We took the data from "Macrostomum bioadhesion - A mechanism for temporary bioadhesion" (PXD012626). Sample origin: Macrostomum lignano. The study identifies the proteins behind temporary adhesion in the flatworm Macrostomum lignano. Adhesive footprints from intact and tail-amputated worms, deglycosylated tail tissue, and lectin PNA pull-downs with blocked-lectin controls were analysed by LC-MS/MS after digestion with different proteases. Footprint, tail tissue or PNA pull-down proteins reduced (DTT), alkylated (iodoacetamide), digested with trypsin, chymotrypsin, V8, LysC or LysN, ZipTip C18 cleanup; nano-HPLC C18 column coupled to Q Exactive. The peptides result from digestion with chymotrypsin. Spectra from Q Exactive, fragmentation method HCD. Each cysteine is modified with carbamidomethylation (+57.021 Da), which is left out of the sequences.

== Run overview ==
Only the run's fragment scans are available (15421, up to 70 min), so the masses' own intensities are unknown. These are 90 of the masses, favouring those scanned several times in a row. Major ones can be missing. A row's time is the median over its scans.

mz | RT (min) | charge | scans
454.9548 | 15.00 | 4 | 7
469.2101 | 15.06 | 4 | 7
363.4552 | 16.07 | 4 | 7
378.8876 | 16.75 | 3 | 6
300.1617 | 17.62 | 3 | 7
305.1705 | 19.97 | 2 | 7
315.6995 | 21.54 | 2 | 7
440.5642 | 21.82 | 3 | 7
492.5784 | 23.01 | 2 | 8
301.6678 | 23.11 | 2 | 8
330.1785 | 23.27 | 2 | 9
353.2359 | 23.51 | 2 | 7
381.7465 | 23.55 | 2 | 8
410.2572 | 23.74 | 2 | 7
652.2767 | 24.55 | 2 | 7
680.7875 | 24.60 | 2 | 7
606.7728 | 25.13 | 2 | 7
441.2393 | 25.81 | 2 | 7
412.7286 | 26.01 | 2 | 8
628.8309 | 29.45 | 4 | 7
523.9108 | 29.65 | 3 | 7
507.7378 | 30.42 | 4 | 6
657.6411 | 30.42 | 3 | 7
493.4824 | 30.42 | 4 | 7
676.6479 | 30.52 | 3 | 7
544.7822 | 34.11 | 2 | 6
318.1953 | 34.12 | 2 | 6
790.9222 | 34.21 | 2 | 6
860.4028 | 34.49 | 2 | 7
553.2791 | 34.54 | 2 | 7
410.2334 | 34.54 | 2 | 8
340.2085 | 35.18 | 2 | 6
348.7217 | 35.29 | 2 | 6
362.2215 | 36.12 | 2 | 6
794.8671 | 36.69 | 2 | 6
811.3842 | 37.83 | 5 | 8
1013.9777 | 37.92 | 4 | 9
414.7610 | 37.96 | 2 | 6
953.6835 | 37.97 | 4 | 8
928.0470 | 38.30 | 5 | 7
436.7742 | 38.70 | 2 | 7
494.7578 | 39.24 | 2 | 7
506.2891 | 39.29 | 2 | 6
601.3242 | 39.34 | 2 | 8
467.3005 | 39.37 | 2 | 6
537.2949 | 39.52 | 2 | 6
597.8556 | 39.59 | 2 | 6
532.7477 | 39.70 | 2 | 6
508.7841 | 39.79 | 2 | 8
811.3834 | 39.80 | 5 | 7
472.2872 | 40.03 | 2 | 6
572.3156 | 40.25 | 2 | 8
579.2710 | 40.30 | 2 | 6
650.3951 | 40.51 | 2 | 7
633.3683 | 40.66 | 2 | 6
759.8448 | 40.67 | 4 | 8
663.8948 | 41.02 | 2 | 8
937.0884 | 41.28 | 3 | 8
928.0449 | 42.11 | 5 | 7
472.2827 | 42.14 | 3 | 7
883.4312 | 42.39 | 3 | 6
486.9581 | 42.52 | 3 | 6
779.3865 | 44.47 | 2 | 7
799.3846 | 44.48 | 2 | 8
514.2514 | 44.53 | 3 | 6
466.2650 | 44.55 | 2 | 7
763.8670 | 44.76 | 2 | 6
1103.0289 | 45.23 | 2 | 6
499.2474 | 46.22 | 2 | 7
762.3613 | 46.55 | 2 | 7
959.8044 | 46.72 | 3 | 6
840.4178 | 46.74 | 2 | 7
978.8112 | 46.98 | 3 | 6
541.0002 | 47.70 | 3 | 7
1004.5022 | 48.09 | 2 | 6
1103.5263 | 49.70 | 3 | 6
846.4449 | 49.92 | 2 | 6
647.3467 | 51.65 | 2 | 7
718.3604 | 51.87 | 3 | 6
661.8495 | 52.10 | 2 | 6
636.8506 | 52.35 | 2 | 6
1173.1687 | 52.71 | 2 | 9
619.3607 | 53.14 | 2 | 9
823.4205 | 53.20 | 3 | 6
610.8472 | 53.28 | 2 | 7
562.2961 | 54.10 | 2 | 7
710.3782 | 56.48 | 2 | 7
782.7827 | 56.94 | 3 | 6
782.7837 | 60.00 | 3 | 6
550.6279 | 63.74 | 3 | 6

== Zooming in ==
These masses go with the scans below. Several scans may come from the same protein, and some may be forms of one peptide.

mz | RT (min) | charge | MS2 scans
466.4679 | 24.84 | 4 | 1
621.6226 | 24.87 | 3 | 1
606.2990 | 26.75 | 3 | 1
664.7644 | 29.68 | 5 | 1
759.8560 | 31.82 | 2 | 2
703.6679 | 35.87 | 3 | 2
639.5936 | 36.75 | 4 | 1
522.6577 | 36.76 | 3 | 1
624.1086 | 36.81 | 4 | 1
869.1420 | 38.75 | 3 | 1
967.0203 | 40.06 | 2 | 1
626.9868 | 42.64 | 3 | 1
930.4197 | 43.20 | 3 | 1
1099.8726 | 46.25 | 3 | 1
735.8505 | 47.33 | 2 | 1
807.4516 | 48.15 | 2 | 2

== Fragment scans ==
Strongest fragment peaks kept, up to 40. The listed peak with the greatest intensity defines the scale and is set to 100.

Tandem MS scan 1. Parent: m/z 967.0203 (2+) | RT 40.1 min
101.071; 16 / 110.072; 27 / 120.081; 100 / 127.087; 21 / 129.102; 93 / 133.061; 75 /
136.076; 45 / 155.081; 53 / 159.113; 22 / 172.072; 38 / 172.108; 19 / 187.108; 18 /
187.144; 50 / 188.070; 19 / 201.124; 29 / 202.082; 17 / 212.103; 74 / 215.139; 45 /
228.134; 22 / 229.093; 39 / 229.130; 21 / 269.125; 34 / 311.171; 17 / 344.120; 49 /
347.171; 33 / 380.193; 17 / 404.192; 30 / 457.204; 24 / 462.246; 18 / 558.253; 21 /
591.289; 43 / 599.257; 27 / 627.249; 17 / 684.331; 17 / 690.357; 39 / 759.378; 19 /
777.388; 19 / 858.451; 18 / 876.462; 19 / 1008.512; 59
Assignment: unknown

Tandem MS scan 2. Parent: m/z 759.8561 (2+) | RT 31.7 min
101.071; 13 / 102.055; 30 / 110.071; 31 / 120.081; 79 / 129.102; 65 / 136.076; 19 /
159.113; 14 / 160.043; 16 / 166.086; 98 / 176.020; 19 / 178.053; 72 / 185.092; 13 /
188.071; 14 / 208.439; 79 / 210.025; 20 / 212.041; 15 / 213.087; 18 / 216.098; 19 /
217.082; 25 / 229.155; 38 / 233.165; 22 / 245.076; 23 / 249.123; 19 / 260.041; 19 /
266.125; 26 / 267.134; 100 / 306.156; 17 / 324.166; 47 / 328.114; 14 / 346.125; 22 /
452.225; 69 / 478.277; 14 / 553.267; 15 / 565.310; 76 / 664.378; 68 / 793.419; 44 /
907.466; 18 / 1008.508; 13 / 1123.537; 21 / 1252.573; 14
Assignment: SVHQLVENTDETF
Probability: 99%
Competing matches: none
Peak identities:
immonium Q: 101.071
immonium E: 102.055
immonium H: 110.071
immonium F: 120.081
a2: 159.113
y1: 166.086
internal-NT: 216.098
internal-TD: 217.082
internal-DE: 245.076
y2-H2O: 249.123
internal-HQ: 266.125
y2: 267.134
b3-H2O: 306.156
b3: 324.166
internal-TDE-H2O: 328.114
internal-TDE: 346.125
b4: 452.225
internal-VHQL: 478.277
b10-H2O++: 553.267
b5: 565.310
b6: 664.378
b7: 793.419
b8: 907.466
b9: 1008.508
b10: 1123.537
b11: 1252.573

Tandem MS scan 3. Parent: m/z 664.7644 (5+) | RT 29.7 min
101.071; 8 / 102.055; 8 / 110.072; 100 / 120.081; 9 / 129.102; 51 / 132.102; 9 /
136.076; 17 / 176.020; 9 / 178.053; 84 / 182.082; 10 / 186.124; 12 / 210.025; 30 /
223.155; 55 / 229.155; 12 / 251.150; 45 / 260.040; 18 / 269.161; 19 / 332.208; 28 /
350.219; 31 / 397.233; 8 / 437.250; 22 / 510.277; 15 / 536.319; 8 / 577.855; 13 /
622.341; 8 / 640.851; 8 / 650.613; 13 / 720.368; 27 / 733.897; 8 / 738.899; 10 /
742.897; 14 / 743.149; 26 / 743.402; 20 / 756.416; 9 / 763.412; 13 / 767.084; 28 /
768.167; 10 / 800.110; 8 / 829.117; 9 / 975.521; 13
Assignment: HIVPGTDISVGKVVRKPEEGAEPEKEVPAHL picked at isotope +2
Probability: 90%
Competing matches: none
Peak identities:
immonium E: 102.055
immonium H: 110.072
y1: 132.102
internal-GK: 186.124
a2: 223.155
b2: 251.150
y2: 269.161
b3-H2O: 332.208
b3: 350.219
y7++: 397.233
y4: 437.250
b10++: 510.277
y5: 536.319
b7: 720.368
b22+++: 767.084
y22+++: 800.110
y23+++: 829.117

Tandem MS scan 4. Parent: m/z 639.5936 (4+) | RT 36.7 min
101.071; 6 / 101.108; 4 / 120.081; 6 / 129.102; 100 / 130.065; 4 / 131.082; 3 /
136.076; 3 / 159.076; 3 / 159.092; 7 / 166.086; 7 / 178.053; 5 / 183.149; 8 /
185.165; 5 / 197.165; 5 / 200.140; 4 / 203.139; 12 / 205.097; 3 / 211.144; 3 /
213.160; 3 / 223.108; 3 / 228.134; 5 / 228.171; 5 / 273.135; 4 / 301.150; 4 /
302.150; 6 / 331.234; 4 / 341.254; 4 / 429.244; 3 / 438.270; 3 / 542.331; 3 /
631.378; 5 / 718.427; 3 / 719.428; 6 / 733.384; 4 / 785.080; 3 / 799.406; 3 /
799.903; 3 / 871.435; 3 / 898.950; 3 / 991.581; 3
Assignment: KVINWDDVENRLDQAKSGGVKLA
Probability: 90%
Competing matches: none
Peak identities:
immonium Q: 101.071
a1: 101.108
immonium W: 159.092
y2: 203.139
b2-NH3: 211.144
b2: 228.171
internal-SGGV: 301.150
y3: 331.234
b3: 341.254
b4-NH3: 438.270
y7: 631.378
b21+++: 785.080
b13++: 799.406
b13++ 13C: 799.903
b7: 871.435
b15++: 898.950

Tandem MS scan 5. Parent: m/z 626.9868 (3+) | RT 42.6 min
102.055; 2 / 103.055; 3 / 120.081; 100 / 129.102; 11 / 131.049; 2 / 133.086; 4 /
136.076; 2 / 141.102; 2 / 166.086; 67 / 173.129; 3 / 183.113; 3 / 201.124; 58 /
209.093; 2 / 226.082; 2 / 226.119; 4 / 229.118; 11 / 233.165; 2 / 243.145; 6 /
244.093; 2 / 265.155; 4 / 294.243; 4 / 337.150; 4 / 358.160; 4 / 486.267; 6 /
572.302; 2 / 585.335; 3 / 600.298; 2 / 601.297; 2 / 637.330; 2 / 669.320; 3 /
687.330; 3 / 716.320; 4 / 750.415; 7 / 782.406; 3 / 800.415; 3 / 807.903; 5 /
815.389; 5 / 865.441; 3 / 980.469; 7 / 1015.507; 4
Assignment: DLENKSLVDDLRSEVF
Probability: 99%
Competing matches: none
Peak identities:
immonium E: 102.055
immonium F: 120.081
y1: 166.086
a2: 201.124
internal-EN-H2O: 226.082
b2: 229.118
internal-NK: 243.145
internal-EN: 244.093
y2: 265.155
b3: 358.160
internal-LRSE: 486.267
a5: 572.302
b5: 600.298
y5: 637.330
b6-H2O: 669.320
b6: 687.330
y6: 750.415
b7-H2O: 782.406
b7: 800.415
b14++: 807.903
y7: 865.441
y8: 980.469

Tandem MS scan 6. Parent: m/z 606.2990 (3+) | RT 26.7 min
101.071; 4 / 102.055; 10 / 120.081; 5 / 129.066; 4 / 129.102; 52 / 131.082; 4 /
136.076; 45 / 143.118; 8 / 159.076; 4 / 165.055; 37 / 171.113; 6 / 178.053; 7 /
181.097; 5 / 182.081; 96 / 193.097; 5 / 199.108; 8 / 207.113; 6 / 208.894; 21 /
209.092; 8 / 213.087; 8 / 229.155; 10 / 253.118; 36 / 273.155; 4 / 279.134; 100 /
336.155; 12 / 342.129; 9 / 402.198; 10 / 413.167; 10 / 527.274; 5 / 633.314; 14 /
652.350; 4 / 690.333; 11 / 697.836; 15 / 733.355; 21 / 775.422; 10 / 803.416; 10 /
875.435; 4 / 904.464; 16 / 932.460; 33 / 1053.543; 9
Assignment: SGKEPNRGINPDEAVAY
Probability: 99%
Competing matches: none
Peak identities:
immonium E: 102.055
immonium Y: 136.076
y1: 182.081
y2: 253.118
b3: 273.155
internal-PDE: 342.129
b4: 402.198
internal-PDEA: 413.167
b10++: 527.274
b12++: 633.314
internal-PNRGIN: 652.350
b13++: 697.836
b14++: 733.355
b10: 1053.543

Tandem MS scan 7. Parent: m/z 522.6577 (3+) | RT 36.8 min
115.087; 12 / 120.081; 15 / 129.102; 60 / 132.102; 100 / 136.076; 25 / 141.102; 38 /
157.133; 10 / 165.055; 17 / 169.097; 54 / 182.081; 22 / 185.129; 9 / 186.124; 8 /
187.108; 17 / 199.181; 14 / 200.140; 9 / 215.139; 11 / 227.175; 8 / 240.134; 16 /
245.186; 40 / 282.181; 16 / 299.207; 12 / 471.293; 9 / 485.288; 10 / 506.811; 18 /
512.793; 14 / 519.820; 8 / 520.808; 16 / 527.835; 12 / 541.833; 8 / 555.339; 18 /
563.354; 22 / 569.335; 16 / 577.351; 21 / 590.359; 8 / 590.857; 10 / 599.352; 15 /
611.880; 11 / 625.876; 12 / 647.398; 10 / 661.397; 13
Assignment: KAVSNVKEIIAPALL
Probability: 99%
Competing matches: none
Peak identities:
y1: 132.102
b3-H2O++: 141.102
internal-IA-CO: 157.133
internal-AP: 169.097
internal-IA: 185.129
internal-VS: 187.108
b2: 200.140
y2-H2O: 227.175
internal-APA: 240.134
y2: 245.186
b3-NH3: 282.181
b3: 299.207
b9++: 485.288
b10++: 541.833
b11++: 577.351
b6: 599.352
b12++: 625.876
b13++: 661.397

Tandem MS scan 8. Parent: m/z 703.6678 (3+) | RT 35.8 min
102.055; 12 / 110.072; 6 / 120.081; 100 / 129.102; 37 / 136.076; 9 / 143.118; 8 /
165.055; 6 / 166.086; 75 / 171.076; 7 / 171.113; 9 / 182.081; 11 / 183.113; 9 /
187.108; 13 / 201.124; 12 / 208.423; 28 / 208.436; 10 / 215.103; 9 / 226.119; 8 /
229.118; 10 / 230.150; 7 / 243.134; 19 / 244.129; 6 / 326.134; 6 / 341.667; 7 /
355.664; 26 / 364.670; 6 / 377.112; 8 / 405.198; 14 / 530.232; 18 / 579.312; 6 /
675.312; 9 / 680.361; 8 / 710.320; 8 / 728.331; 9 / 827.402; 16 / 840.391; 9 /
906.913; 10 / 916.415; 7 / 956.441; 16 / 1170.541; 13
Assignment: DSRGNPTVEVDVCTDKGLF
Probability: 99%
Competing matches: none
Peak identities:
immonium E: 102.055
immonium F: 120.081
internal-GL-CO: 143.118
y1: 166.086
internal-GL: 171.113
internal-TV-H2O: 183.113
internal-VD-CO: 187.108
internal-TV: 201.124
internal-VD: 215.103
internal-VE: 229.118
internal-DK: 244.129
b7-H2O++: 355.664
b7++: 364.670
internal-CTD: 377.112
b8-H2O++: 405.198
b5: 530.232
y5: 579.312
y6: 680.361
b7-H2O: 710.320
b7: 728.331
b8: 827.402
y7: 840.391
b17-H2O++: 906.913
b9: 956.441
b11: 1170.541

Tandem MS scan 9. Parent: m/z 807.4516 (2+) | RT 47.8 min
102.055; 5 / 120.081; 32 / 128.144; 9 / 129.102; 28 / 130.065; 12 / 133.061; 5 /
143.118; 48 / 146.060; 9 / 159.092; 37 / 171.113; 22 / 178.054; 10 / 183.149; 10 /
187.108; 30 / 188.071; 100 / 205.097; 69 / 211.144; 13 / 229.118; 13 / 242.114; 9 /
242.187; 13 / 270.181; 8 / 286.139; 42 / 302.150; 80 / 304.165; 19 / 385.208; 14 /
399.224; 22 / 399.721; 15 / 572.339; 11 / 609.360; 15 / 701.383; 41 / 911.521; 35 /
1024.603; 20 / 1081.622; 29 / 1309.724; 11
Assignment: KATTGLEPLLGIDVW picked at isotope +1
Probability: 99%
Competing matches: none
Peak identities:
immonium E: 102.055
immonium W: 159.092
y1: 205.097
internal-GID: 286.139
y2: 304.165
b4-NH3: 385.208
internal-LGID: 399.224
b8++: 399.721
b6: 572.339
internal-PLLGID: 609.360
b7: 701.383
b9: 911.521
b10: 1024.603
b11: 1081.622
b13: 1309.724

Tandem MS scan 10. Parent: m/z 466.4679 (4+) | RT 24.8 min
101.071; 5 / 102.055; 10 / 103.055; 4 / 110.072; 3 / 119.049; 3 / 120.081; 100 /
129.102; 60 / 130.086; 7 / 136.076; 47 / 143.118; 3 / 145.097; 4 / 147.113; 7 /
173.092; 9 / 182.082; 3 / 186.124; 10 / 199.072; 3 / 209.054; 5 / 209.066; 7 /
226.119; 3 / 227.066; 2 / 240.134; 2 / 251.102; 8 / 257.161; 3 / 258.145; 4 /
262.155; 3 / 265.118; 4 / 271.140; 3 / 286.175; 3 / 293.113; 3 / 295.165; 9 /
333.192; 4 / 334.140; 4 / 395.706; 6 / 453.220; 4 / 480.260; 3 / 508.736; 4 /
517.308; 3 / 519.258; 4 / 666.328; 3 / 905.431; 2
Assignment: FGKFADYEDGSENKQK
Probability: 90%
Competing matches: none
Peak identities:
immonium Q: 101.071
immonium E: 102.055
immonium F: 120.081
y1-H2O: 129.102
y1-NH3: 130.086
immonium Y: 136.076
y1: 147.113
internal-GK: 186.124
y2-H2O: 257.161
y2-NH3: 258.145
internal-YE-CO: 265.118
internal-YE: 293.113
b3: 333.192
internal-FAD: 334.140
y7++: 395.706
y8++: 453.220
b4: 480.260
y9-H2O++: 508.736
y4: 517.308
b6: 666.328
y8: 905.431

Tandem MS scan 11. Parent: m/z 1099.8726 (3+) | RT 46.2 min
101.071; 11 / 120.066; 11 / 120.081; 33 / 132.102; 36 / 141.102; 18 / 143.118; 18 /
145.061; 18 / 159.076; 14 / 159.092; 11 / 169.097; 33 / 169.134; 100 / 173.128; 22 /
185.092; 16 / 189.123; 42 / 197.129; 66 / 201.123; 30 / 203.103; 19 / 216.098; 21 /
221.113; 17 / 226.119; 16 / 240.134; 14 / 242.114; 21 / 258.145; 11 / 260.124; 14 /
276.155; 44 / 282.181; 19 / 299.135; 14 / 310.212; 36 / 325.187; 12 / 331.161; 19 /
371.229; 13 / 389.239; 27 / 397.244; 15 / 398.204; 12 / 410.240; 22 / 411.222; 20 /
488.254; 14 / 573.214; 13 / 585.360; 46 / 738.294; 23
Assignment: none found

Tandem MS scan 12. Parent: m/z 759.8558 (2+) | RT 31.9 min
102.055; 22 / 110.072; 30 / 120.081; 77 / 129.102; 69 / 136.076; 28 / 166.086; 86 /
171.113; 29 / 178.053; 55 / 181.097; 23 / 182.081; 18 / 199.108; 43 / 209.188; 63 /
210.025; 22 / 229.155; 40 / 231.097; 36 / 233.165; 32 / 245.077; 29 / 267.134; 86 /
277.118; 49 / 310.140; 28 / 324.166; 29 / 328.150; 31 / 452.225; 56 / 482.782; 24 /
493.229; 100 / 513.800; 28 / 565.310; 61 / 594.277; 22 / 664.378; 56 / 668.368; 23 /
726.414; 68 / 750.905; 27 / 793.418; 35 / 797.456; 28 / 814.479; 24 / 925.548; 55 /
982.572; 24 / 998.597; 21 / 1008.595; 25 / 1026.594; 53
Same precursor as scan 2 and at about the same time. The peaks in common include that scan's b3, b4, b5, b6, b7, y1 and y2.
Assignment: SVHQLVENTDETF
Probability: 99%
Competing matches: none
Peak identities:
immonium E: 102.055
immonium H: 110.072
immonium F: 120.081
y1: 166.086
y2: 267.134
b3: 324.166
b4: 452.225
b5: 565.310
b6: 664.378
b7: 793.418

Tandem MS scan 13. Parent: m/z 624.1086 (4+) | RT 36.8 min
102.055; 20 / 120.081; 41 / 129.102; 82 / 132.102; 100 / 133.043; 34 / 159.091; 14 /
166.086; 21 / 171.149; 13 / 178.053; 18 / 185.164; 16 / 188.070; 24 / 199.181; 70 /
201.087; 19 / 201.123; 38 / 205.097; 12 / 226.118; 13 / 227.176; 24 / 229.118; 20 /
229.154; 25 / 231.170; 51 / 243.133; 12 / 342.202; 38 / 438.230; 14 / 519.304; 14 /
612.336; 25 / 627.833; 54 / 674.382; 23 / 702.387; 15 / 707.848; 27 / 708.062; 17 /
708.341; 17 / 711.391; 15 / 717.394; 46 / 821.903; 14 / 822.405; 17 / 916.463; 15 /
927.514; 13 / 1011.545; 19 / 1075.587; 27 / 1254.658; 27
Assignment: KPVQKVLEDADLKKEDIAEIVL
Probability: 90%
Competing matches: none
Peak identities:
immonium E: 102.055
y1: 132.102
y2: 231.170
internal-VLE: 342.202
b9++: 519.304
b11++: 612.336
b18+++: 674.382
b19+++: 717.394
b19++: 1075.587

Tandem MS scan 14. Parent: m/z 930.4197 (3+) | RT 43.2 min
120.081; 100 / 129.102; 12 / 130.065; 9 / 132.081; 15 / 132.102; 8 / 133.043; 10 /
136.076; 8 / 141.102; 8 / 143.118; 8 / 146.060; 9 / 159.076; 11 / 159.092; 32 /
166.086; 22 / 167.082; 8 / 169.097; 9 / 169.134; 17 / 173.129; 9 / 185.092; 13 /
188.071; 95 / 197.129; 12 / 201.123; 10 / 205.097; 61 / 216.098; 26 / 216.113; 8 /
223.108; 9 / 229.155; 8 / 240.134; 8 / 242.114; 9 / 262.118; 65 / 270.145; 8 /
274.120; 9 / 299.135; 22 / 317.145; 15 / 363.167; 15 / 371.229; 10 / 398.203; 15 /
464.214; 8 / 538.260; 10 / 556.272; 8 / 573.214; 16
Assignment: none found

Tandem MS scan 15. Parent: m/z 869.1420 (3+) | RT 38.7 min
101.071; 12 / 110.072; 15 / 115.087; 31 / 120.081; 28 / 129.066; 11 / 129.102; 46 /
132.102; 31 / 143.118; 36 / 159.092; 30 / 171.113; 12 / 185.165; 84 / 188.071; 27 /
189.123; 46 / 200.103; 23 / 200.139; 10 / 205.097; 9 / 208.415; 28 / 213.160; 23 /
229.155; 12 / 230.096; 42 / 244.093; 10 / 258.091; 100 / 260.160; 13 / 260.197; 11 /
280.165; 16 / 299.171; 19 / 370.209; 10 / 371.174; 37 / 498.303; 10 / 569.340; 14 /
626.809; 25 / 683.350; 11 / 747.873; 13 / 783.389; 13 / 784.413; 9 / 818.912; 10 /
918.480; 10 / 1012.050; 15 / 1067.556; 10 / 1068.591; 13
Assignment: VLPCLGVTRPDAGQIEAAKAQVAAGL
Probability: 60%
Competing matches: something unlisted (prob. 40%)
Peak identities:
immonium Q: 101.071
y1: 132.102
y2-H2O: 171.113
a2: 185.165
y2: 189.123
internal-AAG: 200.103
b2: 213.160
internal-DAG: 244.093
y3: 260.160
internal-GQI: 299.171
internal-AGQI: 370.209
internal-LPC: 371.174
y21++: 1012.050
y22++: 1068.591

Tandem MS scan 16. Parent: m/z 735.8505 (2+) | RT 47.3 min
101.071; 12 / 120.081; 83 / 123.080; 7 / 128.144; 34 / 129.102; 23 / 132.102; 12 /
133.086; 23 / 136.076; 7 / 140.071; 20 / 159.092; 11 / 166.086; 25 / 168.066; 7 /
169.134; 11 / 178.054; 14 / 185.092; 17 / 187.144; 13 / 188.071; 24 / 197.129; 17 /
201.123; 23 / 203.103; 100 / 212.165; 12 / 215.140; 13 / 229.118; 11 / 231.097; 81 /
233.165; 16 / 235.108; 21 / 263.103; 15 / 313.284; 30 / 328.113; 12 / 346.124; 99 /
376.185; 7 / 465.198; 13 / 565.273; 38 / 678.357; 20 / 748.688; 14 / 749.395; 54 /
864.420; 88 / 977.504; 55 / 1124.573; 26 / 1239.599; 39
Assignment: TEDFLDAIRDQF picked at isotope +1
Probability: 99%
Competing matches: none
Peak identities:
immonium Q: 101.071
immonium F: 120.081
y1: 166.086
internal-LD-CO: 201.123
a2: 203.103
internal-LD: 229.118
b2: 231.097
internal-DF-CO: 235.108
internal-DF: 263.103
b3-H2O: 328.113
b3: 346.124
internal-DFL: 376.185
y4: 565.273
y5: 678.357
y6: 749.395
y7: 864.420
y8: 977.504
y9: 1124.573
y10: 1239.599

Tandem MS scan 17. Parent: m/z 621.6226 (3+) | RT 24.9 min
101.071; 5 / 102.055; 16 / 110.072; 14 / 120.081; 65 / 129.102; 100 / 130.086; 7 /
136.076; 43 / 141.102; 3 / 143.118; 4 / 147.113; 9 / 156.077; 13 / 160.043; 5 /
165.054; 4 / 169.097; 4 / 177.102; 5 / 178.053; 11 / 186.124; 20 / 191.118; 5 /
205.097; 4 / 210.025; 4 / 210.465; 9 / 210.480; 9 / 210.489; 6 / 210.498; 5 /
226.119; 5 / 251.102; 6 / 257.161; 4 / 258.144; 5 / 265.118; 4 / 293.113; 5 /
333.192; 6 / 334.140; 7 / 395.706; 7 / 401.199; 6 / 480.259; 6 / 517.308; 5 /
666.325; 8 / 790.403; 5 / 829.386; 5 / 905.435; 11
Same neutral mass as scan 10, at another charge and at about the same time. Recurring here: that scan's b3, b4, b6, y1, y4, y7++ and y8.
Assignment: FGKFADYEDGSENKQK
Probability: 99%
Competing matches: none
Peak identities:
immonium Q: 101.071
immonium E: 102.055
immonium F: 120.081
y1-H2O: 129.102
y1-NH3: 130.086
immonium Y: 136.076
y1: 147.113
a2: 177.102
internal-GK: 186.124
b2: 205.097
y2-H2O: 257.161
y2-NH3: 258.144
internal-YE-CO: 265.118
internal-YE: 293.113
b3: 333.192
internal-FAD: 334.140
y7++: 395.706
b4: 480.259
y4: 517.308
b6: 666.325
y7: 790.403
b7: 829.386
y8: 905.435

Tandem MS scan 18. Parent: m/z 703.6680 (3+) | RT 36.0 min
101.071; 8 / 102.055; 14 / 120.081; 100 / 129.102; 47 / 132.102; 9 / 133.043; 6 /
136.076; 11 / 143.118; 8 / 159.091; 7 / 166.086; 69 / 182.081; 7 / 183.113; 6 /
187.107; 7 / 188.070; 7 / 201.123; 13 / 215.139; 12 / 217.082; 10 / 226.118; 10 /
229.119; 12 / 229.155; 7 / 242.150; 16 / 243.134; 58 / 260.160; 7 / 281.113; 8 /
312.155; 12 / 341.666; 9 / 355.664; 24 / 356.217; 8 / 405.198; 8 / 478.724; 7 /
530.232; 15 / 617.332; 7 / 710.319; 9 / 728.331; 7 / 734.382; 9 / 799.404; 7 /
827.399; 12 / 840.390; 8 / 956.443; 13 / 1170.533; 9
The same precursor as scan 8 and at about the same time. Shared peaks include that scan's b5, b7, b8, b9, b11, y1 and y7.
Assignment: DSRGNPTVEVDVCTDKGLF
Probability: 90%
Competing matches: none
Peak identities:
immonium E: 102.055
immonium F: 120.081
immonium C(cam): 133.043
y1: 166.086
internal-TV-H2O: 183.113
internal-TV: 201.123
internal-TD: 217.082
internal-VE: 229.119
b7-H2O++: 355.664
b8-H2O++: 405.198
b9++: 478.724
b5: 530.232
b7-H2O: 710.319
b7: 728.331
a8: 799.404
b8: 827.399
y7: 840.390
b9: 956.443
b11: 1170.533

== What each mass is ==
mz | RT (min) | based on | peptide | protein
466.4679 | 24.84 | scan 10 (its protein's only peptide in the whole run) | FGKFADYEDGSENKQK | Otopetrin-2 (A0A1I8JCB4) (rests on one peptide)
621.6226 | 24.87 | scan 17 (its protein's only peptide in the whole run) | FGKFADYEDGSENKQK | Otopetrin-2 (A0A1I8JCB4) (rests on one peptide)
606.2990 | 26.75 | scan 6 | SGKEPNRGINPDEAVAY | BiP (A0A1I8H5I1)
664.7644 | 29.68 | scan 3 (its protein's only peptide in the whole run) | HIVPGTDISVGKVVRKPEEGAEPEKEVPAHL picked at isotope +2 | Otopetrin-2 (A0A1I8JCB4) (rests on one peptide)
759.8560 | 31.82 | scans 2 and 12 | SVHQLVENTDETF | a variant or close relative of Tubulin beta chain (A0A1I8FZR8)
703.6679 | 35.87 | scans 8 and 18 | DSRGNPTVEVDVCTDKGLF | Enolase (A0A1I8GJC7)
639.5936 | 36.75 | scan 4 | KVINWDDVENRLDQAKSGGVKLA | Uncharacterized protein (A0A267ERT7)
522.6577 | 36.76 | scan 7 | KAVSNVKEIIAPALL | Enolase (A0A1I8GJC7)
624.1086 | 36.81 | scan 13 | KPVQKVLEDADLKKEDIAEIVL | BiP (A0A1I8H5I1)
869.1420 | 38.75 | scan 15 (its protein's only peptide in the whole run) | VLPCLGVTRPDAGQIEAAKAQVAAGL (uncertain) | Uncharacterized protein (A0A267FZR0), if the peptide is right (rests on one peptide)
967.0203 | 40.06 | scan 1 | unknown | -
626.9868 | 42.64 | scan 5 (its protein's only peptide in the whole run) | DLENKSLVDDLRSEVF | Small ribosomal subunit protein RACK1 (A0A1I8G4W9) (rests on one peptide)
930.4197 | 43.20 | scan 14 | unknown | -
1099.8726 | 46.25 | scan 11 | unknown | -
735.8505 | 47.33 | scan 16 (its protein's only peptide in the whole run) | TEDFLDAIRDQF picked at isotope +1 | isocitrate dehydrogenase (NADP(+)) (A0A1I8IEN0) (rests on one peptide)
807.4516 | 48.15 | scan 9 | KATTGLEPLLGIDVW picked at isotope +1 | Uncharacterized protein (A0A267ERT7)

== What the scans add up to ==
- Scans 3, 10 and 17: 2 peptides of Otopetrin-2 (A0A1I8JCB4). These scans cover residues 26-56 and 63-78 of its 734 residues.
- Scans 4 and 9: 2 peptides of Uncharacterized protein (BOX15_Mlig028734g1, A0A267ERT7). These scans cover residues 186-200 and 221-243 of its 243 residues.
- Scans 6 and 13: 2 peptides of BiP (A0A1I8H5I1). These scans cover residues 359-380 and 399-415 of its 679 residues.
- Scans 7, 8 and 18: 2 peptides of Enolase (A0A1I8GJC7). These scans cover residues 13-31 and 63-77 of its 433 residues.